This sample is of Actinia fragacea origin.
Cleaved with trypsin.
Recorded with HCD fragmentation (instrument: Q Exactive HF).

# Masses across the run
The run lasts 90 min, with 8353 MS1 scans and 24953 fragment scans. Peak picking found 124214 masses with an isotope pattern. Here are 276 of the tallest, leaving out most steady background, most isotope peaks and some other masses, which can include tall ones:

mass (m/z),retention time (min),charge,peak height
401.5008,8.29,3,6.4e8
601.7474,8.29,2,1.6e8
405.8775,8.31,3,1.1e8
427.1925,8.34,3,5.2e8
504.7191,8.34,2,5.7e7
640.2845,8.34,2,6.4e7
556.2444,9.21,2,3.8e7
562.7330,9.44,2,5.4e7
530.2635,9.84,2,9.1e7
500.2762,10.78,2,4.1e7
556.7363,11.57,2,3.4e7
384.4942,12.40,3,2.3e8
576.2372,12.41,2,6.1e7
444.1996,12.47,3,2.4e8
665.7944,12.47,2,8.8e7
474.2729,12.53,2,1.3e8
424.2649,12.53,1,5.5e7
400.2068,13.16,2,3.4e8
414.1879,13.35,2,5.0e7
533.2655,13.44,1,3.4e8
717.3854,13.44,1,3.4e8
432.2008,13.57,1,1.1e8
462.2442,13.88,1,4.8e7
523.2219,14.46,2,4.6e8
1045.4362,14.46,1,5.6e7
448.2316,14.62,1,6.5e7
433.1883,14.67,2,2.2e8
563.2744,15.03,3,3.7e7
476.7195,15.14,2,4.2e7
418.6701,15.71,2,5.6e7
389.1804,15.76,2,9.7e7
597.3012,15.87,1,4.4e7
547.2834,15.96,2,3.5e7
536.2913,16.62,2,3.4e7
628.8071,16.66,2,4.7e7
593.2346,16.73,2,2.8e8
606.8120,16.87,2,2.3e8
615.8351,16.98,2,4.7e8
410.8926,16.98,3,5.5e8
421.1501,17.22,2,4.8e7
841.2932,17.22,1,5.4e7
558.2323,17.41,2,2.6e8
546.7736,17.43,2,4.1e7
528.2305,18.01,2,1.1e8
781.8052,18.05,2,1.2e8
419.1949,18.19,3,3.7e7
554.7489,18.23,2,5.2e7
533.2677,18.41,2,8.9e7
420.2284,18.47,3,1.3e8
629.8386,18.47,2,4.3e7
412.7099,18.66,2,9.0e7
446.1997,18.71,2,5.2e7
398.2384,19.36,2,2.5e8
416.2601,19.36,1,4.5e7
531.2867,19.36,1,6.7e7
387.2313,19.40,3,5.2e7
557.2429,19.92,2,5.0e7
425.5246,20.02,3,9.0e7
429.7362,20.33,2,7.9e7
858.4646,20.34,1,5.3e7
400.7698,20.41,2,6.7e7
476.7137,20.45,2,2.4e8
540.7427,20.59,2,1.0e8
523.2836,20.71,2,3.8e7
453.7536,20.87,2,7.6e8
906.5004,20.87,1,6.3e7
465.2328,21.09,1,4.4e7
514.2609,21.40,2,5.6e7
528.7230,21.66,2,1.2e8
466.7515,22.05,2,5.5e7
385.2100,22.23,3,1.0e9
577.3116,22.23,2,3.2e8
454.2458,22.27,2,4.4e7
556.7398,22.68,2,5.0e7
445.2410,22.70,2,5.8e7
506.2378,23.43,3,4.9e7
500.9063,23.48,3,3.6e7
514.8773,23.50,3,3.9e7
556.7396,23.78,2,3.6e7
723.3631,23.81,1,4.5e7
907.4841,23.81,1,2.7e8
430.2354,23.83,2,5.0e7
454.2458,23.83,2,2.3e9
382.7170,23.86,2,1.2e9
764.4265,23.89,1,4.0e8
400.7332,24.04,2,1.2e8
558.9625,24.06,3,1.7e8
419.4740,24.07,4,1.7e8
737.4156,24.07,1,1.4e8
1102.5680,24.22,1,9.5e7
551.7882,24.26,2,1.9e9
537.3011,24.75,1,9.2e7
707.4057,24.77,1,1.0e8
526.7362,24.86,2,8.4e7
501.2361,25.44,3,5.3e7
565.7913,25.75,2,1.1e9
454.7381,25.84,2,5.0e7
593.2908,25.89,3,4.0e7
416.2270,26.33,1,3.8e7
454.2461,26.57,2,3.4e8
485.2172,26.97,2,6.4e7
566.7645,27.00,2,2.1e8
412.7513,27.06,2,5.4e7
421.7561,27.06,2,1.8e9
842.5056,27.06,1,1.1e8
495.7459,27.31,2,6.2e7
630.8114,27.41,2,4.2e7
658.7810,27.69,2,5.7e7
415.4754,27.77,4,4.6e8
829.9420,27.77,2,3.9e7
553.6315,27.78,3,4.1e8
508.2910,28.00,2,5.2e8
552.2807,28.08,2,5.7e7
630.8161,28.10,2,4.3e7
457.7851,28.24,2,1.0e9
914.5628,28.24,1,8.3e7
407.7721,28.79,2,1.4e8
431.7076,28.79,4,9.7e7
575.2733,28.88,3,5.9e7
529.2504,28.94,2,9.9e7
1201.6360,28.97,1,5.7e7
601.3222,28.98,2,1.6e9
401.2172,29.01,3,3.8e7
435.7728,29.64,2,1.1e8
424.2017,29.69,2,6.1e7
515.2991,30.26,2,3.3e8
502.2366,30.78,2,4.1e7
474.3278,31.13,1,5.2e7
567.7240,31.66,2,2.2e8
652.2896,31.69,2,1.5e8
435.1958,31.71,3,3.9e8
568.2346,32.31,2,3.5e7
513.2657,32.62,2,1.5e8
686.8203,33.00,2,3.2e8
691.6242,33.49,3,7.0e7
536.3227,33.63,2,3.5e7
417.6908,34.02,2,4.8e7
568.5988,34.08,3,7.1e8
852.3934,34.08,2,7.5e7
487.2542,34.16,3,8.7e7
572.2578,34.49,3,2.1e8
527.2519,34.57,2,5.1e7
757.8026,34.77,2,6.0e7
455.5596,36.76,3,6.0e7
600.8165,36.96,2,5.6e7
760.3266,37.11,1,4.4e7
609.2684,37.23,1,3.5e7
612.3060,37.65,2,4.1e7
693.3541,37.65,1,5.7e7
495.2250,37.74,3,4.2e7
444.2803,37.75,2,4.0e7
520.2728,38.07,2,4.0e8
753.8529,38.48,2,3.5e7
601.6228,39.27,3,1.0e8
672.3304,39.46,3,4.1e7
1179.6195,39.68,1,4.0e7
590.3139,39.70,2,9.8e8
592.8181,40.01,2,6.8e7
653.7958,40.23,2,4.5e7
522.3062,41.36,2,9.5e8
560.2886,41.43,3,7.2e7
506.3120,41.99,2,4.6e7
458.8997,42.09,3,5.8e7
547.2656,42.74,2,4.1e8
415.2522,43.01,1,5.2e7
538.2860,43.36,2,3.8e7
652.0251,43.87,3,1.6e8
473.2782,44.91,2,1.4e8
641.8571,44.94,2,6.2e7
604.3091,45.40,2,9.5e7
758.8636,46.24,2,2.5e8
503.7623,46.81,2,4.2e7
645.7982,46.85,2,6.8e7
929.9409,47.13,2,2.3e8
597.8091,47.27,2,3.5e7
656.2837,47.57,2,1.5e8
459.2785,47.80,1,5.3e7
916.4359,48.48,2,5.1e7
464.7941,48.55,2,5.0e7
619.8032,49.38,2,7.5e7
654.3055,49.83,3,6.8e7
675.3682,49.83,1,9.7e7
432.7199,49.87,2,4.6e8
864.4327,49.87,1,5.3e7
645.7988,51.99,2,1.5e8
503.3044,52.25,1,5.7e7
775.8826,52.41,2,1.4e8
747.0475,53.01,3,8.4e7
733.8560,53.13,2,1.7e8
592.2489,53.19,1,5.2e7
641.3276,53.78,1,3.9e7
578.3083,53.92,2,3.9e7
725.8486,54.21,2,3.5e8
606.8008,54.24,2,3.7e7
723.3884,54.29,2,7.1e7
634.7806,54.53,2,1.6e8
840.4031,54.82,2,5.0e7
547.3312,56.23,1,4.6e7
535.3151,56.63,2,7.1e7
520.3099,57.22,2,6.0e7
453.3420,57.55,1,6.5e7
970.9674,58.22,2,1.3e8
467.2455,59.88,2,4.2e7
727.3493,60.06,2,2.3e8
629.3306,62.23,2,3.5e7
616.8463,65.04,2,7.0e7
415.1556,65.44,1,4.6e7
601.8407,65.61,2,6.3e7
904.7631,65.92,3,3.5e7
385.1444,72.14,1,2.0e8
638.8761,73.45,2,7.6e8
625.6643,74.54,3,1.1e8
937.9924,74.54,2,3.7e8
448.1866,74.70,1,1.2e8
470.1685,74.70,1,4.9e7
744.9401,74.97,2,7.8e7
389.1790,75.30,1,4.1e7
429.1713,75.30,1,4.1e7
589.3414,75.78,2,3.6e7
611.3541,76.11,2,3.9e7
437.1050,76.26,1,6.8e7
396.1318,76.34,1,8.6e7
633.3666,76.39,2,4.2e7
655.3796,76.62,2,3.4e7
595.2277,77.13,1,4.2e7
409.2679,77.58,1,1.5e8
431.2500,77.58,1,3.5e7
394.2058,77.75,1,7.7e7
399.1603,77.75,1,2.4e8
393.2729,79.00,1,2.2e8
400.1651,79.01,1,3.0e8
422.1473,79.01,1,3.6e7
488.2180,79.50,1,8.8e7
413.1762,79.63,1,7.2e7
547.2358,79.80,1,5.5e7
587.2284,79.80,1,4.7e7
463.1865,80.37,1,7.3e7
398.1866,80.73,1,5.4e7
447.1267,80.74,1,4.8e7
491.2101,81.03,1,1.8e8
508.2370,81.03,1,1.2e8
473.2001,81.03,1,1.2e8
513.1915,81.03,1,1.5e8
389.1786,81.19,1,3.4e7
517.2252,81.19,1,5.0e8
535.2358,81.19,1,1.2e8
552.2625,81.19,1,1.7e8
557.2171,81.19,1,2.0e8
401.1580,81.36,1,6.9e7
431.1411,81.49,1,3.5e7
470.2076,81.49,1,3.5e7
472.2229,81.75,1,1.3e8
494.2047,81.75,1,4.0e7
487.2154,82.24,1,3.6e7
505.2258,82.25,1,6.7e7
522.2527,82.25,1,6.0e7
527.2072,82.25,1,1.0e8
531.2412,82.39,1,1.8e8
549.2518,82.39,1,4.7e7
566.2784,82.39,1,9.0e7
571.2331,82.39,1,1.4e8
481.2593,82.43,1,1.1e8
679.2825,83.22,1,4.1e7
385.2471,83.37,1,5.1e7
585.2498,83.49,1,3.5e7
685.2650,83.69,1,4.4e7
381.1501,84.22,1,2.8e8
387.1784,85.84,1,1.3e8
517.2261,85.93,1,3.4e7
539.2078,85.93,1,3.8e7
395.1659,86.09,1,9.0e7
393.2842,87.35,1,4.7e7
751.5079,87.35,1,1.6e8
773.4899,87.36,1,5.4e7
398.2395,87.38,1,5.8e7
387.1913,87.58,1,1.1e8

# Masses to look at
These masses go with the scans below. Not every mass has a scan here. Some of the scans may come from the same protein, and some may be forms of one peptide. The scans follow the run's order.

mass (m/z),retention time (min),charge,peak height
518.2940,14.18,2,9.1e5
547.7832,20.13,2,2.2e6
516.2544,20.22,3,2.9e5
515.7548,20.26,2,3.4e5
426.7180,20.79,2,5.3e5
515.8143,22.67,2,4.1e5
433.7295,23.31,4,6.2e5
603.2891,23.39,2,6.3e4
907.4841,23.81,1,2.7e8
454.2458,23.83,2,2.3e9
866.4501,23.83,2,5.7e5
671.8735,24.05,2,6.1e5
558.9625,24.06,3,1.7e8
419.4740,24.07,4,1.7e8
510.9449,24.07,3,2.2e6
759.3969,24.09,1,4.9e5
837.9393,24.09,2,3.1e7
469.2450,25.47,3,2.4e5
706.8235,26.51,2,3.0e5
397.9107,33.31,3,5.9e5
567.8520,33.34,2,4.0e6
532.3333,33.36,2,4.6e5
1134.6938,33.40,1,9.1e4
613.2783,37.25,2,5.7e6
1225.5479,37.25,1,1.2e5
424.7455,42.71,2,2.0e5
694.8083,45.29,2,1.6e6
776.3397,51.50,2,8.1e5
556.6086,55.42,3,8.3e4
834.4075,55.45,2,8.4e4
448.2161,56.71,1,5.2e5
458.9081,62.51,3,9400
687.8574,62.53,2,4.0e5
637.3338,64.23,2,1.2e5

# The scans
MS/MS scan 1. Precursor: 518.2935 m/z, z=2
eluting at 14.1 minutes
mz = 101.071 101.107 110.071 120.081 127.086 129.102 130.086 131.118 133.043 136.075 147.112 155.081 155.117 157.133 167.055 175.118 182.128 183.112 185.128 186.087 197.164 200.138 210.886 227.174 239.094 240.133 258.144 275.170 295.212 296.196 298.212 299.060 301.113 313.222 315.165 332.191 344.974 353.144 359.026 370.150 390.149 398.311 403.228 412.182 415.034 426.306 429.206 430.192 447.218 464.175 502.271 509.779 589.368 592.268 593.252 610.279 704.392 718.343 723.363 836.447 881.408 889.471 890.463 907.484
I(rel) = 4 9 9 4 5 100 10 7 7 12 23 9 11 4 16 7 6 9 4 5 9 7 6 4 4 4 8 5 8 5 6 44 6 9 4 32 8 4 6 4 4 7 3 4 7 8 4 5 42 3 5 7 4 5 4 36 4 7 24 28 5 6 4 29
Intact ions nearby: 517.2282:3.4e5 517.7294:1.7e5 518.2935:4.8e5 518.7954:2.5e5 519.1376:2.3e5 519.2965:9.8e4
Leading candidate: KALLYDGQK (99%)
Source protein: DELTA-actitoxin-Afr1c (A0A515MEN7, Actinia fragacea)
Fragment matches:
| m/z | ion |
|---|---|
| 101.07 | imm. Q |
| 101.11 | a1 |
| 129.10 | y1-H2O |
| 130.09 | y1-NH3 |
| 136.08 | imm. Y |
| 147.11 | y1 |
| 157.13 | AL-CO internal |
| 182.13 | b2-H2O |
| 183.11 | b2-NH3 |
| 185.13 | AL internal |
| 186.09 | GQ internal |
| 200.14 | b2 |
| 227.17 | LL internal |
| 258.14 | y2-NH3 |
| 275.17 | y2 |
| 295.21 | b3-H2O |
| 296.20 | b3-NH3 |
| 298.21 | ALL internal |
| 301.11 | DGQ internal |
| 313.22 | b3 |
| 315.17 | y3-NH3 |
| 332.19 | y3 |
| 398.31 | a4 |
| 426.31 | b4 |
| 429.21 | y4-H2O |
| 430.19 | y4-NH3 |
| 447.22 | y4 |
| 464.18 | YDGQ internal |
| 509.78 | p-NH3^2+ |
| 589.37 | b5 |
| 592.27 | y5-H2O |
| 593.25 | y5-NH3 |
| 610.28 | y5 |
| 704.39 | b6 |
| 723.36 | y6 |
| 836.45 | y7 |
| 889.47 | b8 |
| 890.46 | y8-NH3 |
| 907.48 | y8 |

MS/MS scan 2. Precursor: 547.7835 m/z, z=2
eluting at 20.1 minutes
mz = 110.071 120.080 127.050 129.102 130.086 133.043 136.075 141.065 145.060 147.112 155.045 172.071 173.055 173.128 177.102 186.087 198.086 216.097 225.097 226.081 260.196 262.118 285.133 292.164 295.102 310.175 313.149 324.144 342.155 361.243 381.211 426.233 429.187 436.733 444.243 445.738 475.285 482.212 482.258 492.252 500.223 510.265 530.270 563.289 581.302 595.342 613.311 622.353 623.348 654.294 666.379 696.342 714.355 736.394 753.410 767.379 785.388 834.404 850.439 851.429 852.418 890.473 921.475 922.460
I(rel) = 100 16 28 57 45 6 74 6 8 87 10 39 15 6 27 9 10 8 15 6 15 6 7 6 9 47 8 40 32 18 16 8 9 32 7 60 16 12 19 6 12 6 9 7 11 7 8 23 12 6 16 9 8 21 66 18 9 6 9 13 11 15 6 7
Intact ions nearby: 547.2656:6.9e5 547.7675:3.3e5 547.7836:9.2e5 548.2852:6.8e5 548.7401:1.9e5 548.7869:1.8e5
Leading candidate: GFHSAITAYK (75%)
Fragment matches:
| m/z | ion |
|---|---|
| 110.07 | imm. H |
| 120.08 | imm. F |
| 129.10 | y1-H2O |
| 130.09 | y1-NH3 |
| 136.08 | imm. Y |
| 147.11 | y1 |
| 177.10 | a2 |
| 225.10 | HS internal |
| 285.13 | FH internal |
| 292.16 | y2-H2O |
| 310.18 | y2 |
| 324.14 | b3-H2O |
| 342.16 | b3 |
| 381.21 | y3 |
| 429.19 | b4 |
| 436.73 | y8-H2O^2+ |
| 445.74 | y8^2+ |
| 482.21 | b5-H2O |
| 482.26 | y4 |
| 500.22 | b5 |
| 510.27 | y9-H2O^2+ |
| 595.34 | y5 |
| 613.31 | b6 |
| 666.38 | y6 |
| 696.34 | b7-H2O |
| 714.36 | b7 |
| 753.41 | y7 |
| 767.38 | b8-H2O |
| 785.39 | b8 |
| 890.47 | y8 |

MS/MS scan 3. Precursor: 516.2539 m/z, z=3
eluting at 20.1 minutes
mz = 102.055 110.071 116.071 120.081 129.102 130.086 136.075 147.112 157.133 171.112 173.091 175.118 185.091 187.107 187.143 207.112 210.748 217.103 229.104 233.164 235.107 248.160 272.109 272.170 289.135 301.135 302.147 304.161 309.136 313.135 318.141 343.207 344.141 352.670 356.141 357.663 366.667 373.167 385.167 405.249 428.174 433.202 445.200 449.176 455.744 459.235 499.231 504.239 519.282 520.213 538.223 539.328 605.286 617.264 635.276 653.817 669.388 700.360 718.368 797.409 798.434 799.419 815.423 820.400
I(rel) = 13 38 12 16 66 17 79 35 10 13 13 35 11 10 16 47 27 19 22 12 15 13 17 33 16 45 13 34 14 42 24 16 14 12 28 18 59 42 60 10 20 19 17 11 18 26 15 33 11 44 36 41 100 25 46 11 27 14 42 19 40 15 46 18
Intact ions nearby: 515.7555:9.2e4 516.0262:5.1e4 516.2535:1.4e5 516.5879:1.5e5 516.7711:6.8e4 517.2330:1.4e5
Leading candidate: EAEHAPPPLTAEER (99%)
Source protein: Twinfilin (LOC116298198, A0A6P8I3L8, Actinia tenebrosa)
Fragment matches:
| m/z | ion |
|---|---|
| 102.06 | a1 |
| 110.07 | imm. H |
| 173.09 | a2 |
| 175.12 | y1 |
| 217.10 | y3^2+ |
| 304.16 | y2 |
| 309.14 | b6-H2O^2+ |
| 318.14 | b6^2+ |
| 357.66 | b7-H2O^2+ |
| 366.67 | b7^2+ |
| 405.25 | PPPL internal |
| 433.20 | y3 |
| 449.18 | b4-H2O |
| 504.24 | y4 |
| 520.21 | b5-H2O |
| 538.22 | b5 |
| 605.29 | y5 |
| 617.26 | b6-H2O |
| 635.28 | b6 |
| 700.36 | y6-H2O |
| 718.37 | y6 |
| 797.41 | y7-H2O |
| 815.42 | y7 |

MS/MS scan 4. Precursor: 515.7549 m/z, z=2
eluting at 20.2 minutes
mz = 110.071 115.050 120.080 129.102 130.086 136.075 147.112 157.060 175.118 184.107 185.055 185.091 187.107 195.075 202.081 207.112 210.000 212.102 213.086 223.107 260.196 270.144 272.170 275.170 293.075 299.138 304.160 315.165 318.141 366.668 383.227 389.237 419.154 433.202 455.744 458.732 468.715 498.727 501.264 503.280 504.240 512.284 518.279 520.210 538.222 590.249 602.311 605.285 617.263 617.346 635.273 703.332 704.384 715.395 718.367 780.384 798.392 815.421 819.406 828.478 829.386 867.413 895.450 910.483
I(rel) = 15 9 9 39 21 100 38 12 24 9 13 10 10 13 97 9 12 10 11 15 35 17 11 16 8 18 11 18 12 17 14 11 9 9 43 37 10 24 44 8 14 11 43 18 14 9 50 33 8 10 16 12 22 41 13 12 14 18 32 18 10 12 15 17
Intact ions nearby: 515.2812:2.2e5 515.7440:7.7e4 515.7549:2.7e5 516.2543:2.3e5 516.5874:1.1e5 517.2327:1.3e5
Leading candidate: NPDSVEELK (99%)
Source protein: Uncharacterized protein LOC116306321 (LOC116306321, A0A6P8J3Q2, Actinia tenebrosa)
Fragment matches:
| m/z | ion |
|---|---|
| 129.10 | y1-H2O |
| 130.09 | y1-NH3 |
| 147.11 | y1 |
| 184.11 | a2 |
| 195.08 | b2-NH3 |
| 212.10 | b2 |
| 260.20 | y2 |
| 389.24 | y3 |
| 458.73 | y8^2+ |
| 518.28 | y4 |
| 617.35 | y5 |
| 704.38 | y6 |
| 819.41 | y7 |
Likely interfering peptide: EAEHAPPPLTAEER, charge 3, m/z 516.25; its peaks: y1 175.12, y2 304.16, y3 433.20, y4 504.24, b5 538.22, y5 605.29, b6 635.27, y6 718.37, y7 815.42

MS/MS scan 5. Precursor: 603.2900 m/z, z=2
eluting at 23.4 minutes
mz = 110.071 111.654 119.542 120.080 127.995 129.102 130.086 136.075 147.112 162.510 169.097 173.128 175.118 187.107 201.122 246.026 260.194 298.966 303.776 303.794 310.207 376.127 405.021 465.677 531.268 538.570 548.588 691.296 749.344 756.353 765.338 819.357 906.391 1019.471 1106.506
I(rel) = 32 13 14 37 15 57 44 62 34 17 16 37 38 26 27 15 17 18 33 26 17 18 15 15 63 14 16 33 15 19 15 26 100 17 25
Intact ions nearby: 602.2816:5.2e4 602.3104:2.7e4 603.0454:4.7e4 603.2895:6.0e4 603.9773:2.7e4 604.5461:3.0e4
Leading candidate: VSISQC[Carbamidomethyl]PVC[Carbamidomethyl]R (99%)
Source protein: E3 ubiquitin-protein ligase RNF166-like (LOC116296617, A0A6P8HZ01, Actinia tenebrosa)
Fragment matches:
| m/z | ion |
|---|---|
| 169.10 | b2-H2O |
| 175.12 | y1 |
| 187.11 | b2 |
| 376.13 | SQC[Carbamidomethyl] internal |
| 531.27 | y4 |
| 691.30 | y5 |
| 819.36 | y6 |
| 906.39 | y7 |
| 1019.47 | y8 |
| 1106.51 | y9 |

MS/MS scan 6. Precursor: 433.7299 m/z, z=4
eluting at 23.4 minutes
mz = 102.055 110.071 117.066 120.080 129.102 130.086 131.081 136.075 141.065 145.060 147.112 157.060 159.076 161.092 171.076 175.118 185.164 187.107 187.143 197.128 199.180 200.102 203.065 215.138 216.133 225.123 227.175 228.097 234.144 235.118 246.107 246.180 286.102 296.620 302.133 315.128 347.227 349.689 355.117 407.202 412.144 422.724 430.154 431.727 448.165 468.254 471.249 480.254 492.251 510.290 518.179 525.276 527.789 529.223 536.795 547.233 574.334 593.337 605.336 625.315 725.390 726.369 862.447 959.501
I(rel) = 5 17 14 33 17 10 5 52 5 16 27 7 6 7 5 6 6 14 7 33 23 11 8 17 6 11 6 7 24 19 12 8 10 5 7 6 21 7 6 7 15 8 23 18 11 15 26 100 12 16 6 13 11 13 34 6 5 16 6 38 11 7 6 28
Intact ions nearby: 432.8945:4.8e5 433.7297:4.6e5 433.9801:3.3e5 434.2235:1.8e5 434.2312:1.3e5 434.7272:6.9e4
Leading candidate: SGTSDVILPHTVPH[Carbamidomethyl]SK (65%)
Source protein: DELTA-actitoxin-Afr1c (A0A515MEN7, Actinia fragacea), if the peptide is right
Fragment matches:
| m/z | ion |
|---|---|
| 110.07 | imm. H |
| 117.07 | a2 |
| 129.10 | y1-H2O |
| 130.09 | y1-NH3 |
| 131.08 | GT-CO internal |
| 141.07 | GT-H2O internal |
| 145.06 | b2 |
| 147.11 | y1 |
| 159.08 | GT internal |
| 197.13 | VP internal |
| 199.18 | IL-CO internal |
| 203.07 | SD internal |
| 216.13 | y2-H2O |
| 227.18 | IL internal |
| 228.10 | b3-H2O |
| 234.14 | y2 |
| 235.12 | PH internal |
| 246.11 | b3 |
| 302.13 | SDV internal |
| 315.13 | b4-H2O |
| 422.72 | y7-H2O^2+ |
| 430.15 | b5-H2O |
| 431.73 | y7^2+ |
| 448.17 | b5 |
| 471.25 | y8-H2O^2+ |
| 480.25 | y8^2+ |
| 492.25 | TVPH[Carbamidomethyl] internal |
| 525.28 | y4 |
| 527.79 | y9-H2O^2+ |
| 529.22 | b6-H2O |
| 536.80 | y9^2+ |
| 547.23 | b6 |
| 593.34 | y10^2+ |
| 725.39 | y6 |
| 726.37 | PHTVPH[Carbamidomethyl] internal |
| 862.45 | y7 |
| 959.50 | y8 |

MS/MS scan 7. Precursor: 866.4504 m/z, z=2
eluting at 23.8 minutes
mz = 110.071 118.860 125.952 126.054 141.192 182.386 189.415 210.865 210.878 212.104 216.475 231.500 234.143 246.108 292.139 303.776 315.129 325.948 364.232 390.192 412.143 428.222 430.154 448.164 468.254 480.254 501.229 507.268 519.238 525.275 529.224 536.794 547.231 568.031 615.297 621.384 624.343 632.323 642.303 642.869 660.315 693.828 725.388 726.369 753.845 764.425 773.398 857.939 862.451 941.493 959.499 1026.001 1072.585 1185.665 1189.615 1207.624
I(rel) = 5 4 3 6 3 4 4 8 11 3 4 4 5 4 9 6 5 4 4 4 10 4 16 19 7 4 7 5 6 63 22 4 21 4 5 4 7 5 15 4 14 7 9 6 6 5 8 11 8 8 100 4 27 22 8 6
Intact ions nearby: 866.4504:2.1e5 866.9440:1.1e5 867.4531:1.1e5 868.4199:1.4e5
Leading candidate: SGTSDVILPHTVPH[Carbamidomethyl]SK (90%)
Source protein: DELTA-actitoxin-Afr1c (A0A515MEN7, Actinia fragacea)
Fragment matches:
| m/z | ion |
|---|---|
| 110.07 | imm. H |
| 234.14 | y2 |
| 246.11 | b3 |
| 292.14 | PH[Carbamidomethyl] internal |
| 315.13 | b4-H2O |
| 428.22 | y3 |
| 430.15 | b5-H2O |
| 448.16 | b5 |
| 480.25 | y8^2+ |
| 507.27 | y4-H2O |
| 519.24 | a6 |
| 525.28 | y4 |
| 529.22 | b6-H2O |
| 536.79 | y9^2+ |
| 547.23 | b6 |
| 624.34 | y5 |
| 632.32 | a7 |
| 642.30 | b7-H2O |
| 642.87 | y11^2+ |
| 660.32 | b7 |
| 725.39 | y6 |
| 773.40 | b8 |
| 857.94 | p-NH3^2+ |
| 862.45 | y7 |
| 941.49 | y8-H2O |
| 959.50 | y8 |
| 1072.59 | y9 |
| 1185.67 | y10 |
| 1189.62 | b12-H2O |
| 1207.62 | b12 |

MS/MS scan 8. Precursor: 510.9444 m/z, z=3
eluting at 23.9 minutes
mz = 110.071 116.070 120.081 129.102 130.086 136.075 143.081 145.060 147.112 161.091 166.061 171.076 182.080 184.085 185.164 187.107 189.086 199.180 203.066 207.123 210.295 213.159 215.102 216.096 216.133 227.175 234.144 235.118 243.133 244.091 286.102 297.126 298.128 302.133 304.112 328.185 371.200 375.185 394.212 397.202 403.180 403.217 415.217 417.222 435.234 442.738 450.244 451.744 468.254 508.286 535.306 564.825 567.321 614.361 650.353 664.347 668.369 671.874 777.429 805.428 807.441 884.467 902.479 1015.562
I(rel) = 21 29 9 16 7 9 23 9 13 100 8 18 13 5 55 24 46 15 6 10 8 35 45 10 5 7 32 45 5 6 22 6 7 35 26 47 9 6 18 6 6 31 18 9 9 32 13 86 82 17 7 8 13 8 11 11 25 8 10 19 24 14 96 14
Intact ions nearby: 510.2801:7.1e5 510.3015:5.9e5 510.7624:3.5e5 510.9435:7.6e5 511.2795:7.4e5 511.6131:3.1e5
Leading candidate: TSDVILPHTVPHSK (99%)
Source protein: DELTA-actitoxin-Afr1c (A0A515MEN7, Actinia fragacea)
Fragment matches:
| m/z | ion |
|---|---|
| 110.07 | imm. H |
| 129.10 | y1-H2O |
| 130.09 | y1-NH3 |
| 147.11 | y1 |
| 161.09 | a2 |
| 171.08 | b2-H2O |
| 185.16 | VI-CO internal |
| 187.11 | DV-CO internal |
| 189.09 | b2 |
| 199.18 | IL-CO internal |
| 203.07 | SD internal |
| 207.12 | PH-CO internal |
| 213.16 | VI internal |
| 215.10 | DV internal |
| 216.13 | y2-H2O |
| 227.18 | IL internal |
| 234.14 | y2 |
| 235.12 | PH internal |
| 286.10 | b3-H2O |
| 302.13 | SDV internal |
| 304.11 | b3 |
| 328.19 | DVI internal |
| 371.20 | y3 |
| 375.19 | a4 |
| 394.21 | y7-H2O^2+ |
| 403.18 | b4 |
| 403.22 | y7^2+ |
| 415.22 | SDVI internal |
| 435.23 | PHTV internal |
| 442.74 | y8-H2O^2+ |
| 450.24 | y4-H2O |
| 451.74 | y8^2+ |
| 468.25 | y4 |
| 508.29 | y9^2+ |
| 564.83 | y10^2+ |
| 567.32 | y5 |
| 614.36 | y11^2+ |
| 650.35 | y6-H2O |
| 668.37 | y6 |
| 671.87 | y12^2+ |
| 805.43 | y7 |
| 884.47 | y8-H2O |
| 902.48 | y8 |
| 1015.56 | y9 |

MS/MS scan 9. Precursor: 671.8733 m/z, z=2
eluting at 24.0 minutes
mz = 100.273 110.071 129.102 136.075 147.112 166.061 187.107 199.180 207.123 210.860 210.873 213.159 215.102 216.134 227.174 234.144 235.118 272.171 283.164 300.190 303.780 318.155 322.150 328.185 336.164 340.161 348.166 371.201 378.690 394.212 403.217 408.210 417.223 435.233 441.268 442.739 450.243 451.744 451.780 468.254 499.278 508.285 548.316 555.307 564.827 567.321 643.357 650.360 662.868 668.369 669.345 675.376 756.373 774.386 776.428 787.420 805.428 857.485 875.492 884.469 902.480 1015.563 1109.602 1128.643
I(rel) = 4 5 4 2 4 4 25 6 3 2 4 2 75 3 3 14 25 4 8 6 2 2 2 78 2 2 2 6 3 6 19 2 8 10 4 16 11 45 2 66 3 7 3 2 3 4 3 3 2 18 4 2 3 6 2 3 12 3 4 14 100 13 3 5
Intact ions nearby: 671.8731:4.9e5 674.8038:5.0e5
Relative to scan 8, the neutral mass is about 188.08 Da lighter. The two peak together, so the shorter may have broken off the longer in the ion source. Shared peaks include scan 8's y6, y7, y7^2+, y8, y8^2+, y9, y9^2+ and y10^2+. Moved by the same mass: that scan's b4 to 215.10 (b2 here).
Leading candidate: DVILPHTVPHSK (99%)
Source protein: DELTA-actitoxin-Afr1c (A0A515MEN7, Actinia fragacea)
Fragment matches:
| m/z | ion |
|---|---|
| 110.07 | imm. H |
| 129.10 | y1-H2O |
| 147.11 | y1 |
| 187.11 | a2 |
| 199.18 | IL-CO internal |
| 207.12 | PH-CO internal |
| 213.16 | VI internal |
| 215.10 | b2 |
| 216.13 | y2-H2O |
| 227.17 | IL internal |
| 234.14 | y2 |
| 235.12 | PH internal |
| 300.19 | a3 |
| 318.16 | PHT-H2O internal |
| 322.15 | PHS internal |
| 328.19 | b3 |
| 336.16 | PHT internal |
| 371.20 | y3 |
| 394.21 | y7-H2O^2+ |
| 403.22 | y7^2+ |
| 435.23 | PHTV internal |
| 441.27 | b4 |
| 442.74 | y8-H2O^2+ |
| 450.24 | y4-H2O |
| 451.74 | y8^2+ |
| 468.25 | y4 |
| 499.28 | y9-H2O^2+ |
| 508.29 | y9^2+ |
| 555.31 | b10^2+ |
| 564.83 | y10^2+ |
| 567.32 | y5 |
| 650.36 | y6-H2O |
| 662.87 | p-H2O^2+ |
| 668.37 | y6 |
| 669.35 | PHTVPH internal |
| 675.38 | b6 |
| 776.43 | b7 |
| 787.42 | y7-H2O |
| 805.43 | y7 |
| 857.49 | b8-H2O |
| 875.49 | b8 |
| 884.47 | y8-H2O |
| 902.48 | y8 |
| 1015.56 | y9 |
| 1109.60 | b10 |
| 1128.64 | y10 |

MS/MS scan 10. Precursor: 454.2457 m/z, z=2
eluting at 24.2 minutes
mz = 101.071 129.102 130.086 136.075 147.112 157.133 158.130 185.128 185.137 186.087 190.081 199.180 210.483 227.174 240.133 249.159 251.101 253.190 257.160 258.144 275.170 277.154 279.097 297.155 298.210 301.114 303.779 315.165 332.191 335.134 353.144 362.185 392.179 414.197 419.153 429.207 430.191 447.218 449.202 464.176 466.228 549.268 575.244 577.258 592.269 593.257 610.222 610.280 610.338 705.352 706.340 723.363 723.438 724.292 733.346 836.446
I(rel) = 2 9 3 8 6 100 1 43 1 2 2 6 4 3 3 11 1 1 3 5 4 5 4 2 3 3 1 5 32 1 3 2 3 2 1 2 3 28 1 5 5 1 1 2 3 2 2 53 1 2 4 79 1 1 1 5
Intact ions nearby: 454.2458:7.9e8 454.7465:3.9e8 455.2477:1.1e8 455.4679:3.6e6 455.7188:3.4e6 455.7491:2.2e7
Relative to scan 1, the neutral mass is about 128.10 Da lighter. Shared peaks include scan 1's y1, y2, y3, y4, y5, y6 and y7. Shifted by that mass: that scan's b3 to 185.13 (b2 here), b4 to 298.21 (b3 here).
Leading candidate: ALLYDGQK (99%)
Source protein: DELTA-actitoxin-Afr1c (A0A515MEN7, Actinia fragacea)
Fragment matches:
| m/z | ion |
|---|---|
| 101.07 | imm. Q |
| 129.10 | y1-H2O |
| 130.09 | y1-NH3 |
| 136.08 | imm. Y |
| 147.11 | y1 |
| 157.13 | a2 |
| 185.13 | b2 |
| 186.09 | GQ internal |
| 199.18 | LL-CO internal |
| 227.17 | LL internal |
| 249.16 | LY-CO internal |
| 251.10 | YD-CO internal |
| 257.16 | y2-H2O |
| 258.14 | y2-NH3 |
| 275.17 | y2 |
| 277.15 | LY internal |
| 279.10 | YD internal |
| 298.21 | b3 |
| 301.11 | DGQ internal |
| 315.17 | y3-NH3 |
| 332.19 | y3 |
| 362.19 | y6^2+ |
| 392.18 | LYD internal |
| 429.21 | y4-H2O |
| 430.19 | y4-NH3 |
| 447.22 | y4 |
| 449.20 | LYDG internal |
| 464.18 | YDGQ internal |
| 592.27 | y5-H2O |
| 593.26 | y5-NH3 |
| 610.28 | y5 |
| 705.35 | y6-H2O |
| 706.34 | y6-NH3 |
| 723.36 | y6 |
| 836.45 | y7 |

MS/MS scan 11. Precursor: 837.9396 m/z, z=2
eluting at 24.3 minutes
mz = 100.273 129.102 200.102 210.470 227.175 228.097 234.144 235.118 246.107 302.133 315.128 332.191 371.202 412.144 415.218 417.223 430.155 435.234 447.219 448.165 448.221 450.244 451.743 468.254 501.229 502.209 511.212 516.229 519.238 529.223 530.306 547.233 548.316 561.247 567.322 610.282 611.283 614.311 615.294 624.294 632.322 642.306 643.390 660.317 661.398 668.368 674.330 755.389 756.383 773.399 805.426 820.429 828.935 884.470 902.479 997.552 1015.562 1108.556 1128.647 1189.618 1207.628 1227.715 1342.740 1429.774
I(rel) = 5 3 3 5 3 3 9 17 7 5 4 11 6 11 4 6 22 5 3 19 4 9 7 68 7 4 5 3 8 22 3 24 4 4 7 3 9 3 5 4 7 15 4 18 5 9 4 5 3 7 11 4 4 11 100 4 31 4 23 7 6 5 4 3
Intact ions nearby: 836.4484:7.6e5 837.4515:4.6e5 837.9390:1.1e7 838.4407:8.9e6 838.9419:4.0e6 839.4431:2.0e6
Relative to scan 7, the neutral mass is about 57.02 Da lighter. Shared peaks include that scan's b3, b5, b6, b7, b8, b12 and y2. Moved by the same mass: that scan's y3 to 371.20, y4 to 468.25, y5 to 567.32, y6 to 668.37, y7 to 805.43.
Leading candidate: SGTSDVILPHTVPHSK (99%)
Source protein: DELTA-actitoxin-Afr1c (A0A515MEN7, Actinia fragacea)
Fragment matches:
| m/z | ion |
|---|---|
| 129.10 | y1-H2O |
| 227.18 | IL internal |
| 228.10 | b3-H2O |
| 234.14 | y2 |
| 235.12 | PH internal |
| 246.11 | b3 |
| 302.13 | SDV internal |
| 315.13 | b4-H2O |
| 371.20 | y3 |
| 415.22 | SDVI internal |
| 430.16 | b5-H2O |
| 435.23 | PHTV internal |
| 448.17 | b5 |
| 450.24 | y4-H2O |
| 451.74 | y8^2+ |
| 468.25 | y4 |
| 519.24 | a6 |
| 529.22 | b6-H2O |
| 547.23 | b6 |
| 567.32 | y5 |
| 632.32 | a7 |
| 642.31 | b7-H2O |
| 660.32 | b7 |
| 668.37 | y6 |
| 755.39 | b8-H2O |
| 773.40 | b8 |
| 805.43 | y7 |
| 828.94 | p-H2O^2+ |
| 884.47 | y8-H2O |
| 902.48 | y8 |
| 997.55 | y9-H2O |
| 1015.56 | y9 |
| 1108.56 | b11 |
| 1128.65 | y10 |
| 1189.62 | b12-H2O |
| 1207.63 | b12 |
| 1227.72 | y11 |
| 1342.74 | y12 |
| 1429.77 | y13 |

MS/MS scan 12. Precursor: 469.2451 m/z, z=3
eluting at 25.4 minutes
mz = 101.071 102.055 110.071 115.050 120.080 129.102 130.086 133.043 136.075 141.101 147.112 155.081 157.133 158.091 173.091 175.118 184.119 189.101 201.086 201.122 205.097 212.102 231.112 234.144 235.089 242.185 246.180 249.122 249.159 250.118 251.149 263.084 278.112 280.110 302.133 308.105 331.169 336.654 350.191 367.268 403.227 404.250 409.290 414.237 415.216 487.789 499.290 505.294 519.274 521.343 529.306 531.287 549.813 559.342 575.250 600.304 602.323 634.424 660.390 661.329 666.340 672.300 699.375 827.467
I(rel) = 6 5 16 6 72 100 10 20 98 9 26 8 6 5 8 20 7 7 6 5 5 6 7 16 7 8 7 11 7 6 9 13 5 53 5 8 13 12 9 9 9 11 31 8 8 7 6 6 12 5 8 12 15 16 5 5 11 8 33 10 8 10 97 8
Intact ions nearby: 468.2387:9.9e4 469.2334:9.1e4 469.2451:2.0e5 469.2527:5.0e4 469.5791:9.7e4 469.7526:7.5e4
Leading candidate: C[Carbamidomethyl]FTGLKPAQVER (99%)
Source protein: Aspartate aminotransferase, mitochondrial (LOC116288528, A0A6P8H6T5, Actinia tenebrosa)
Fragment matches:
| m/z | ion |
|---|---|
| 101.07 | imm. Q |
| 102.06 | imm. E |
| 120.08 | imm. F |
| 133.04 | a1 |
| 158.09 | y1-NH3 |
| 175.12 | y1 |
| 280.11 | a2 |
| 308.11 | b2 |
| 350.19 | y6^2+ |
| 403.23 | y3 |
| 414.24 | y7^2+ |
| 499.29 | y9^2+ |
| 531.29 | y4 |
| 549.81 | y10^2+ |
| 602.32 | y5 |
| 699.38 | y6 |
| 827.47 | y7 |

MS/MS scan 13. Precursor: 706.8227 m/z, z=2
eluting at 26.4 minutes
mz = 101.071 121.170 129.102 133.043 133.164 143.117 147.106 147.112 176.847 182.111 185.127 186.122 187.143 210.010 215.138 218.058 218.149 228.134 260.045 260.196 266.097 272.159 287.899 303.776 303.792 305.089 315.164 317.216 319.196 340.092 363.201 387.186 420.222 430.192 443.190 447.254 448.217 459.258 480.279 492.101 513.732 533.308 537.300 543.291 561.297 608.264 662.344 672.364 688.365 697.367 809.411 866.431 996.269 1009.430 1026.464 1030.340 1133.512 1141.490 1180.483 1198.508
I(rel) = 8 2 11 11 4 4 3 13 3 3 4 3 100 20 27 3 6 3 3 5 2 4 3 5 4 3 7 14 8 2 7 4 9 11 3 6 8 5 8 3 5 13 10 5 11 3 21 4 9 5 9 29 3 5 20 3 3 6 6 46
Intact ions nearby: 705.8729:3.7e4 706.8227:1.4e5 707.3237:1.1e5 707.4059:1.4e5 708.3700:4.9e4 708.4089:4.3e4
Leading candidate: TLGDC[Carbamidomethyl]GFTNQTAK (99%)
Source protein: Elongin-B (LOC116287316, A0A6P8H322, Actinia tenebrosa)
Fragment matches:
| m/z | ion |
|---|---|
| 101.07 | imm. Q |
| 129.10 | y1-H2O |
| 133.04 | imm. C(cam) |
| 147.11 | y1 |
| 187.14 | a2 |
| 215.14 | b2 |
| 218.06 | C[Carbamidomethyl]G internal |
| 218.15 | y2 |
| 272.16 | b3 |
| 319.20 | y3 |
| 387.19 | b4 |
| 447.25 | y4 |
| 513.73 | y9^2+ |
| 543.29 | y5-H2O |
| 561.30 | y5 |
| 662.34 | y6 |
| 809.41 | y7 |
| 866.43 | y8 |
| 1009.43 | y9-NH3 |
| 1026.46 | y9 |
| 1141.49 | y10 |
| 1198.51 | y11 |

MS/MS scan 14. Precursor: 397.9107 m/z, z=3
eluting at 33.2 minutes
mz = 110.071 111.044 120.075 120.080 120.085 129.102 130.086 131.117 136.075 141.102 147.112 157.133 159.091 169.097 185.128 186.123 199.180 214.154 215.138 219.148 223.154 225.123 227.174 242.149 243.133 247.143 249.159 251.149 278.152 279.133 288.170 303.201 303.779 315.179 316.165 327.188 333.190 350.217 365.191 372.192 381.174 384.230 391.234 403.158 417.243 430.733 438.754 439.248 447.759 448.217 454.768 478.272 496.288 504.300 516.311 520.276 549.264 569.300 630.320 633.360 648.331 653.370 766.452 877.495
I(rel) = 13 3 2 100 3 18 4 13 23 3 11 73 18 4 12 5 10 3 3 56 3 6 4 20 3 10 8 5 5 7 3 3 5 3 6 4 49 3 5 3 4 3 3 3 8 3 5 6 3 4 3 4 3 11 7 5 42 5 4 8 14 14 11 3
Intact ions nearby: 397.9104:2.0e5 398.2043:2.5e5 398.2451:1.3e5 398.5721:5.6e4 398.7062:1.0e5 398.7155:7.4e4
Leading candidate: AILQIHVNK[Carbamidomethyl]V (75%)
Source protein: DELTA-actitoxin-Afr1c (A0A515MEN7, Actinia fragacea), if the peptide is right
Fragment matches:
| m/z | ion |
|---|---|
| 110.07 | imm. H |
| 157.13 | a2 |
| 185.13 | b2 |
| 303.20 | y2 |
| 327.19 | y5^2+ |
| 350.22 | IHV internal |
| 417.24 | y3 |
| 439.25 | y7-NH3^2+ |
| 447.76 | y7^2+ |
| 478.27 | QIHV internal |
| 504.30 | y8^2+ |
| 516.31 | y4 |
| 653.37 | y5 |
| 766.45 | y6 |

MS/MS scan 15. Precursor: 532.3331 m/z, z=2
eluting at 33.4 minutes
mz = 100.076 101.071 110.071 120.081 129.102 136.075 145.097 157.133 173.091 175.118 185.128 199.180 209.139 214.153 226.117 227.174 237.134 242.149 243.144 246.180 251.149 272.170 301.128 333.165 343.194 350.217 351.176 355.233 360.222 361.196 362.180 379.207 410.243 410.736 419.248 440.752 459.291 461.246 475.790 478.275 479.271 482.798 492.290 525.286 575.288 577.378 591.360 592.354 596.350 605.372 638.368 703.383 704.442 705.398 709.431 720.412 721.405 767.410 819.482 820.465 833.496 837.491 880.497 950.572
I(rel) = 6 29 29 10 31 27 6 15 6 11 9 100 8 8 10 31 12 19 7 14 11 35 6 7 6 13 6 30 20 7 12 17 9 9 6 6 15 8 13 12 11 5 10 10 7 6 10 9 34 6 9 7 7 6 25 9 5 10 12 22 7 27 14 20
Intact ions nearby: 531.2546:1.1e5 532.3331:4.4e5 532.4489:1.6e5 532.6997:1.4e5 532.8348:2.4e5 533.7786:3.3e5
Leading candidate: ILQIHVNKV (99%)
Source protein: DELTA-actitoxin-Afr1c (A0A515MEN7, Actinia fragacea)
Fragment matches:
| m/z | ion |
|---|---|
| 100.08 | y1-H2O |
| 101.07 | imm. Q |
| 110.07 | imm. H |
| 199.18 | a2 |
| 209.14 | HV-CO internal |
| 214.15 | LQ-CO internal |
| 227.17 | b2 |
| 237.13 | HV internal |
| 242.15 | LQ internal |
| 243.14 | NK internal |
| 246.18 | y2 |
| 251.15 | IH internal |
| 343.19 | y3-NH3 |
| 350.22 | IHV internal |
| 351.18 | HVN internal |
| 355.23 | b3 |
| 360.22 | y3 |
| 379.21 | QIH internal |
| 410.74 | y7-NH3^2+ |
| 419.25 | y7^2+ |
| 459.29 | y4 |
| 475.79 | y8^2+ |
| 478.28 | QIHV internal |
| 479.27 | HVNK internal |
| 492.29 | LQIH internal |
| 577.38 | a5 |
| 596.35 | y5 |
| 605.37 | b5 |
| 704.44 | b6 |
| 709.43 | y6 |
| 820.47 | y7-NH3 |
| 837.49 | y7 |
| 950.57 | y8 |

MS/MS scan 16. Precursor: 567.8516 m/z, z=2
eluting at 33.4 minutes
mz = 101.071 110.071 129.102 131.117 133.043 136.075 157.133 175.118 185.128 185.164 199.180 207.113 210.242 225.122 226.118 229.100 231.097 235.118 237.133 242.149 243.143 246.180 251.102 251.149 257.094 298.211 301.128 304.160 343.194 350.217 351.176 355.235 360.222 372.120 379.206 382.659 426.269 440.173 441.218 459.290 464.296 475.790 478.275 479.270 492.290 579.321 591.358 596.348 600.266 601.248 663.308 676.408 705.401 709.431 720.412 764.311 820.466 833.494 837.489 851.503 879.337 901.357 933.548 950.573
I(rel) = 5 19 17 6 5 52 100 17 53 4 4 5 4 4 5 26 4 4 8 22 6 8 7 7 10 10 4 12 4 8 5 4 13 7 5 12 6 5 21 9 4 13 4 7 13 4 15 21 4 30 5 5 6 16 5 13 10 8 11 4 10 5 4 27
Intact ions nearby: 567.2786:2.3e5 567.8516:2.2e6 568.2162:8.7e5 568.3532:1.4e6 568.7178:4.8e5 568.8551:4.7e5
Relative to scan 15, the neutral mass is about 71.04 Da heavier. The two peak together, so the shorter may have broken off the longer in the ion source. Recurring here: scan 15's y2, y3, y4, y5, y6, y7, y8 and y8^2+. Moved by the same mass: scan 15's b2 to 298.21 (b3 here), b3 to 426.27 (b4 here), b5 to 676.41 (b6 here).
Leading candidate: AILQIHVNKV (99%)
Source protein: DELTA-actitoxin-Afr1c (A0A515MEN7, Actinia fragacea)
Fragment matches:
| m/z | ion |
|---|---|
| 101.07 | imm. Q |
| 110.07 | imm. H |
| 157.13 | a2 |
| 185.13 | b2 |
| 237.13 | HV internal |
| 242.15 | LQ internal |
| 243.14 | NK internal |
| 246.18 | y2 |
| 251.15 | IH internal |
| 298.21 | b3 |
| 343.19 | y3-NH3 |
| 350.22 | IHV internal |
| 351.18 | HVN internal |
| 355.24 | ILQ internal |
| 360.22 | y3 |
| 379.21 | QIH internal |
| 426.27 | b4 |
| 459.29 | y4 |
| 475.79 | y8^2+ |
| 478.28 | QIHV internal |
| 479.27 | HVNK internal |
| 492.29 | LQIH internal |
| 579.32 | y5-NH3 |
| 596.35 | y5 |
| 676.41 | b6 |
| 709.43 | y6 |
| 820.47 | y7-NH3 |
| 837.49 | y7 |
| 933.55 | y8-NH3 |
| 950.57 | y8 |

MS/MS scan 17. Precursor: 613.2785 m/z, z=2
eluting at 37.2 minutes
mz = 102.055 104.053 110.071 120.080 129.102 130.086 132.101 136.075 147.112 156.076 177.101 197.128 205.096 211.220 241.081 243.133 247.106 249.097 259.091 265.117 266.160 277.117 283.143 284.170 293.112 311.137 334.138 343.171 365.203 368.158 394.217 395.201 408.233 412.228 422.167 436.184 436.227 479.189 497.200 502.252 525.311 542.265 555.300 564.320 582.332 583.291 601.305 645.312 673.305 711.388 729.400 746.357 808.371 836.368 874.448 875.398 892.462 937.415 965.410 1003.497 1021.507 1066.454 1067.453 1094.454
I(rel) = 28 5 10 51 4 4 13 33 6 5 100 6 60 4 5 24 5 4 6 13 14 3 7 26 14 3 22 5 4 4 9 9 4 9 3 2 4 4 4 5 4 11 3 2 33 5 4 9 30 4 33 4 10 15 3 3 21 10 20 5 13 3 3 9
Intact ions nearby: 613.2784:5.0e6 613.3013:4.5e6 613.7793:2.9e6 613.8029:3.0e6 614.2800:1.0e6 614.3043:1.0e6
Leading candidate: RADQAMYEEL (99%)
Source protein: DELTA-actitoxin-Afr1c (A0A515MEN7, Actinia fragacea)
Fragment matches:
| m/z | ion |
|---|---|
| 102.06 | imm. E |
| 104.05 | imm. M |
| 132.10 | y1 |
| 136.08 | imm. Y |
| 243.13 | y2-H2O |
| 343.17 | b3 |
| 542.27 | b5 |
| 645.31 | a6 |
| 673.31 | b6 |
| 808.37 | a7 |
| 836.37 | b7 |
| 937.42 | a8 |
| 965.41 | b8 |
| 1066.45 | a9 |
| 1067.45 | a9 iso1 |
| 1094.45 | b9 |

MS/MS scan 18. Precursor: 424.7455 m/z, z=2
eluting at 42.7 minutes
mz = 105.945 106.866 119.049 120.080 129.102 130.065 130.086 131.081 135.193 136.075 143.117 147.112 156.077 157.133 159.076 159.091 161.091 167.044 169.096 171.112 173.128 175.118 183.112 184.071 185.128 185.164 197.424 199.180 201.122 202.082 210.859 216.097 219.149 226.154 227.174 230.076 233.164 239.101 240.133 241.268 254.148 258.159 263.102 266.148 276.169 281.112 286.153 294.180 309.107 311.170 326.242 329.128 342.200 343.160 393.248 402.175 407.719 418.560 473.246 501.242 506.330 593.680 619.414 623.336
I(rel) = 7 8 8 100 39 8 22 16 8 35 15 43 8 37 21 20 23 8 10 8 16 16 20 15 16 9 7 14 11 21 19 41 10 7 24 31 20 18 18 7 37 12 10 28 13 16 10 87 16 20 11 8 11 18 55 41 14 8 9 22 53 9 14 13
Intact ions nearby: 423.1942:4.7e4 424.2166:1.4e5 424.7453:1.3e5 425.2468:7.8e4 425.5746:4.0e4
Leading candidate: NDLIVFK (95%)
Source protein: Uncharacterized protein LOC116295502 (LOC116295502, A0A6P8HV56, Actinia tenebrosa)
Fragment matches:
| m/z | ion |
|---|---|
| 120.08 | imm. F |
| 129.10 | y1-H2O |
| 130.09 | y1-NH3 |
| 147.11 | y1 |
| 202.08 | a2 |
| 230.08 | b2 |
| 276.17 | y2-H2O |
| 294.18 | y2 |
| 326.24 | LIV internal |
| 342.20 | DLI internal |
| 343.16 | b3 |
| 393.25 | y3 |
| 506.33 | y4 |
| 619.41 | y5 |

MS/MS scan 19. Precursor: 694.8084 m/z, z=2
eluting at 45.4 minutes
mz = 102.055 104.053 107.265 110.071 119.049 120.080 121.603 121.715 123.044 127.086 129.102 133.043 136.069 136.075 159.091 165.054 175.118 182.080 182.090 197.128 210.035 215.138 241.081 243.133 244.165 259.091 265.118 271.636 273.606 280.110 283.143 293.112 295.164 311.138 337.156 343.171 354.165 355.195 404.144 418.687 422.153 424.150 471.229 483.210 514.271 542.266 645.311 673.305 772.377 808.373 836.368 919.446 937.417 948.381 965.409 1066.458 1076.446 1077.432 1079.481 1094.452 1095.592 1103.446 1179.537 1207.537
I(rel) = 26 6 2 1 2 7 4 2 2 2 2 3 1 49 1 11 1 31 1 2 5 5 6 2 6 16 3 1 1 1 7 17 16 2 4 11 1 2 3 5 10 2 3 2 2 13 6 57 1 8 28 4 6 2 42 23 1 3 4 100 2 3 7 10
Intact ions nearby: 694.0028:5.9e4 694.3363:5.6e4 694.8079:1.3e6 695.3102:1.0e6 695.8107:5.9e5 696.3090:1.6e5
Against scan 17, the neutral mass is about 163.06 Da heavier. The peaks in common include scan 17's b3, b5, b6, b7, b8 and b9. Moved by the same mass: scan 17's y1 to 295.16 (y2 here).
Leading candidate: RADQAMYEELY (99%)
Source protein: DELTA-actitoxin-Afr1c (A0A515MEN7, Actinia fragacea)
Fragment matches:
| m/z | ion |
|---|---|
| 102.06 | imm. E |
| 104.05 | imm. M |
| 136.08 | imm. Y |
| 182.08 | y1 |
| 215.14 | EL-CO internal |
| 241.08 | EE-H2O internal |
| 243.13 | EL internal |
| 259.09 | EE internal |
| 265.12 | YE-CO internal |
| 271.64 | b5^2+ |
| 293.11 | YE internal |
| 295.16 | y2 |
| 337.16 | b6^2+ |
| 343.17 | b3 |
| 404.14 | YEE-H2O internal |
| 418.69 | b7^2+ |
| 422.15 | YEE internal |
| 424.15 | MYE internal |
| 471.23 | b4 |
| 483.21 | b8^2+ |
| 514.27 | a5 |
| 542.27 | b5 |
| 645.31 | a6 |
| 673.31 | b6 |
| 808.37 | a7 |
| 836.37 | b7 |
| 937.42 | a8 |
| 948.38 | b8-NH3 |
| 965.41 | b8 |
| 1066.46 | a9 |
| 1076.45 | b9-H2O |
| 1077.43 | b9-NH3 |
| 1094.45 | b9 |
| 1179.54 | a10 |
| 1207.54 | b10 |

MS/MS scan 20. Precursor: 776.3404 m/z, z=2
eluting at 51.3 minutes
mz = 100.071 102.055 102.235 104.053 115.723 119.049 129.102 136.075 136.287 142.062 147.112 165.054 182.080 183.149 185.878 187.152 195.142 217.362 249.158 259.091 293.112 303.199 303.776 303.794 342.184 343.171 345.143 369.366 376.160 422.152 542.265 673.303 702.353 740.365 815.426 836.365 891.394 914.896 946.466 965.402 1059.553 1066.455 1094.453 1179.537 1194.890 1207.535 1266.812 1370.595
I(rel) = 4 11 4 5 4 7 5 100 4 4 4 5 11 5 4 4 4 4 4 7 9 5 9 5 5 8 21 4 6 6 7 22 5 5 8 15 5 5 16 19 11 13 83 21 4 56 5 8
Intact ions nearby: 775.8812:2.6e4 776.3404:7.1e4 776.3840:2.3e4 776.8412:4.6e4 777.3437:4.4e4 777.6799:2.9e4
Against scan 19, the neutral mass is about 163.06 Da heavier. Recurring here: scan 19's b3, b5, b6, b7, b8, b9, b10 and y1.
Leading candidate: RADQAMYEELYY (99%)
Source protein: DELTA-actitoxin-Afr1c (A0A515MEN7, Actinia fragacea)
Fragment matches:
| m/z | ion |
|---|---|
| 102.06 | imm. E |
| 104.05 | imm. M |
| 136.08 | imm. Y |
| 182.08 | y1 |
| 259.09 | EE internal |
| 293.11 | YE internal |
| 343.17 | b3 |
| 345.14 | y2 |
| 422.15 | YEE internal |
| 542.27 | b5 |
| 673.30 | b6 |
| 836.37 | b7 |
| 965.40 | b8 |
| 1066.46 | a9 |
| 1094.45 | b9 |
| 1179.54 | a10 |
| 1207.54 | b10 |
| 1370.60 | b11 |

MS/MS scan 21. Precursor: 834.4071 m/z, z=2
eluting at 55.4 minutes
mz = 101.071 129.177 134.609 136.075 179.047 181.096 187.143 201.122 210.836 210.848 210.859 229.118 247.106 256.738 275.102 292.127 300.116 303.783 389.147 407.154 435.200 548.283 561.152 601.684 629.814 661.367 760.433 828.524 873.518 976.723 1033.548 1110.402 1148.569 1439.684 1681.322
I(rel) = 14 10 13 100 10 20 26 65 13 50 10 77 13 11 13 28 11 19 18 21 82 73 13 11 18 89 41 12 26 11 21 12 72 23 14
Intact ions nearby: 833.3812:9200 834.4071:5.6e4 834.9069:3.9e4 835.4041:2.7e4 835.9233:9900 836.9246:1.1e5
Leading candidate: VEYQDC[Carbamidomethyl]LVLLC[Carbamidomethyl]QK (99%)
Source protein: 60 kDa heat shock protein, mitochondrial-like (LOC116296731, A0A6P8HZE9, Actinia tenebrosa)
Fragment matches:
| m/z | ion |
|---|---|
| 101.07 | imm. Q |
| 136.08 | imm. Y |
| 201.12 | a2 |
| 229.12 | b2 |
| 292.13 | YQ internal |
| 389.15 | DC[Carbamidomethyl]L internal |
| 407.15 | YQD internal |
| 435.20 | y3 |
| 548.28 | y4 |
| 629.81 | y10-H2O^2+ |
| 661.37 | y5 |
| 760.43 | y6 |
| 873.52 | y7 |
| 1033.55 | y8 |
| 1148.57 | y9 |
| 1439.68 | y11 |

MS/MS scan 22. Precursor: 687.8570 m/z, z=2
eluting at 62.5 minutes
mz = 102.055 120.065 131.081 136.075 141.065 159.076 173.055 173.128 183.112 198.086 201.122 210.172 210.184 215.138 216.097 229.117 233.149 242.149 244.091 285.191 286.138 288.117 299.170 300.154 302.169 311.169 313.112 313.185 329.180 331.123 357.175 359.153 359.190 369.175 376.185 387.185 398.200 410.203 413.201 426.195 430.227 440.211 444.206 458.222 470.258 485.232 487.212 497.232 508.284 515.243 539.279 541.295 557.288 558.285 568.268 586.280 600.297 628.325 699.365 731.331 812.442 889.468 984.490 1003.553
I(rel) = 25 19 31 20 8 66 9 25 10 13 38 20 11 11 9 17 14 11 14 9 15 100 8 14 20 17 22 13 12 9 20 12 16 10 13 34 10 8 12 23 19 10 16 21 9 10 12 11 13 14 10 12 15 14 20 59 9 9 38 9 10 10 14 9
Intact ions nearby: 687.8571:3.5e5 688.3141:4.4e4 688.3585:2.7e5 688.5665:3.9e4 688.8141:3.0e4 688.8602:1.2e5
Leading candidate: SAEVAGAIIDGASLT (99%)
Source protein: DELTA-actitoxin-Afr1c (A0A515MEN7, Actinia fragacea)
Fragment matches:
| m/z | ion |
|---|---|
| 102.06 | y1-H2O |
| 120.07 | y1 |
| 131.08 | a2 |
| 141.07 | b2-H2O |
| 159.08 | b2 |
| 173.06 | DG internal |
| 173.13 | SL-CO internal |
| 183.11 | SL-H2O internal |
| 198.09 | GAS-H2O internal |
| 201.12 | SL internal |
| 215.14 | y2-H2O |
| 216.10 | GAS internal |
| 229.12 | EV internal |
| 233.15 | y2 |
| 242.15 | GAI internal |
| 244.09 | DGA internal |
| 286.14 | IDG internal |
| 288.12 | b3 |
| 299.17 | VAGA internal |
| 300.15 | AEV internal |
| 302.17 | y3-H2O |
| 313.19 | AGAI internal |
| 329.18 | GASL internal |
| 331.12 | DGAS internal |
| 357.18 | EVAG internal |
| 359.19 | a4 |
| 369.18 | b4-H2O |
| 387.19 | b4 |
| 430.23 | y5-H2O |
| 440.21 | b5-H2O |
| 458.22 | b5 |
| 497.23 | b6-H2O |
| 515.24 | b6 |
| 558.29 | a7 |
| 568.27 | b7-H2O |
| 586.28 | b7 |
| 699.37 | b8 |
| 812.44 | b9 |
| 984.49 | b11 |

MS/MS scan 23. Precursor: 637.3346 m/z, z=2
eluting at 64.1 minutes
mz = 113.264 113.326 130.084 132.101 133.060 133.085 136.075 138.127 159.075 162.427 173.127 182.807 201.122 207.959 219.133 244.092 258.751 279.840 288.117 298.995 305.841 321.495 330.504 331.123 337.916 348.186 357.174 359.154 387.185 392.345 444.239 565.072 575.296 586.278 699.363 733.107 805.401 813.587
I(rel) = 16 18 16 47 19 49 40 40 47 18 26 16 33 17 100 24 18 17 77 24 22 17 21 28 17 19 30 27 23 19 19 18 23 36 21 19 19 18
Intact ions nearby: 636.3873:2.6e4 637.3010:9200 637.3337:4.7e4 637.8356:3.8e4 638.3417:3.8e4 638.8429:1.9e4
Compared with scan 22, this peptide measures about 101.04 Da lighter. Recurring here: that scan's b2, b3, b4, b7 and b8. Shifted by that mass: scan 22's y2 to 132.10 (y1 here).
Leading candidate: SAEVAGAIIDGASL (99%)
Source protein: DELTA-actitoxin-Afr1c (A0A515MEN7, Actinia fragacea)
Fragment matches:
| m/z | ion |
|---|---|
| 132.10 | y1 |
| 159.08 | b2 |
| 201.12 | y2-H2O |
| 219.13 | y2 |
| 244.09 | DGA internal |
| 288.12 | b3 |
| 331.12 | DGAS internal |
| 357.17 | EVAG internal |
| 387.19 | b4 |
| 575.30 | y6 |
| 586.28 | b7 |
| 699.36 | b8 |

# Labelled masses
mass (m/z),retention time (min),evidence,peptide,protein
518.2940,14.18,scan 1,KALLYDGQK,DELTA-actitoxin-Afr1c (A0A515MEN7)
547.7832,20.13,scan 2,GFHSAITAYK (uncertain),-
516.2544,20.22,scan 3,EAEHAPPPLTAEER,Twinfilin (A0A6P8I3L8)
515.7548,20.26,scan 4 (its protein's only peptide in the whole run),NPDSVEELK,Uncharacterized protein LOC116306321 (A0A6P8J3Q2) (rests on one peptide)
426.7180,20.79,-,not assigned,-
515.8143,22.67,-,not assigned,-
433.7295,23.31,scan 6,SGTSDVILPHTVPH[Carbamidomethyl]SK (uncertain),"DELTA-actitoxin-Afr1c (A0A515MEN7), if the peptide is right"
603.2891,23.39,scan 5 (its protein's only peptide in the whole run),VSISQC[Carbamidomethyl]PVC[Carbamidomethyl]R,E3 ubiquitin-protein ligase RNF166-like (A0A6P8HZ01) (rests on one peptide)
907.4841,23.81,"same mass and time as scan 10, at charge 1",ALLYDGQK,DELTA-actitoxin-Afr1c (A0A515MEN7)
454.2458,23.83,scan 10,ALLYDGQK,DELTA-actitoxin-Afr1c (A0A515MEN7)
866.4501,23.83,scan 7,SGTSDVILPHTVPH[Carbamidomethyl]SK,DELTA-actitoxin-Afr1c (A0A515MEN7)
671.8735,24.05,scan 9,DVILPHTVPHSK,DELTA-actitoxin-Afr1c (A0A515MEN7)
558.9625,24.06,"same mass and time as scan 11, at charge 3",SGTSDVILPHTVPHSK,DELTA-actitoxin-Afr1c (A0A515MEN7)
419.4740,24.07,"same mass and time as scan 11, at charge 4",SGTSDVILPHTVPHSK,DELTA-actitoxin-Afr1c (A0A515MEN7)
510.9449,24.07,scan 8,TSDVILPHTVPHSK,DELTA-actitoxin-Afr1c (A0A515MEN7)
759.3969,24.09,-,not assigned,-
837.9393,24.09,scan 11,SGTSDVILPHTVPHSK,DELTA-actitoxin-Afr1c (A0A515MEN7)
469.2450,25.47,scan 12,C[Carbamidomethyl]FTGLKPAQVER,"Aspartate aminotransferase, mitochondrial (A0A6P8H6T5)"
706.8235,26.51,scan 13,TLGDC[Carbamidomethyl]GFTNQTAK,Elongin-B (A0A6P8H322)
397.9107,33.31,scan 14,AILQIHVNK[Carbamidomethyl]V (uncertain),"DELTA-actitoxin-Afr1c (A0A515MEN7), if the peptide is right"
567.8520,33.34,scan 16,AILQIHVNKV,DELTA-actitoxin-Afr1c (A0A515MEN7)
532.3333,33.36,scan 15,ILQIHVNKV,DELTA-actitoxin-Afr1c (A0A515MEN7)
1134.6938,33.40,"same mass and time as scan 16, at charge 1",AILQIHVNKV,DELTA-actitoxin-Afr1c (A0A515MEN7)
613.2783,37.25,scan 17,RADQAMYEEL,DELTA-actitoxin-Afr1c (A0A515MEN7)
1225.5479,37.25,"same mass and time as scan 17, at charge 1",RADQAMYEEL,DELTA-actitoxin-Afr1c (A0A515MEN7)
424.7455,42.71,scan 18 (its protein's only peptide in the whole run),NDLIVFK,Uncharacterized protein LOC116295502 (A0A6P8HV56) (rests on one peptide)
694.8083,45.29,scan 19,RADQAMYEELY,DELTA-actitoxin-Afr1c (A0A515MEN7)
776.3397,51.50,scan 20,RADQAMYEELYY,DELTA-actitoxin-Afr1c (A0A515MEN7)
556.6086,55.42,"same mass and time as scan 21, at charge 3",VEYQDC[Carbamidomethyl]LVLLC[Carbamidomethyl]QK,"60 kDa heat shock protein, mitochondrial-like (A0A6P8HZE9)"
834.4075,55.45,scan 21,VEYQDC[Carbamidomethyl]LVLLC[Carbamidomethyl]QK,"60 kDa heat shock protein, mitochondrial-like (A0A6P8HZE9)"
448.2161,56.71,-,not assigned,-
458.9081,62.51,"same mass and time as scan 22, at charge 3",SAEVAGAIIDGASLT,DELTA-actitoxin-Afr1c (A0A515MEN7)
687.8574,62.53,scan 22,SAEVAGAIIDGASLT,DELTA-actitoxin-Afr1c (A0A515MEN7)
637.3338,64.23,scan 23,SAEVAGAIIDGASL,DELTA-actitoxin-Afr1c (A0A515MEN7)

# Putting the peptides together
- Scans 1, 7, 8, 9, 10, 11, 15, 16, 17, 19, 20, 22 and 23: 12 peptides of DELTA-actitoxin-Afr1c (A0A515MEN7, Actinia fragacea). These scans cover residues 1-15, 54-77, 127-138 and 170-179 of its 179 residues. Scans 6 and 14 may belong here too.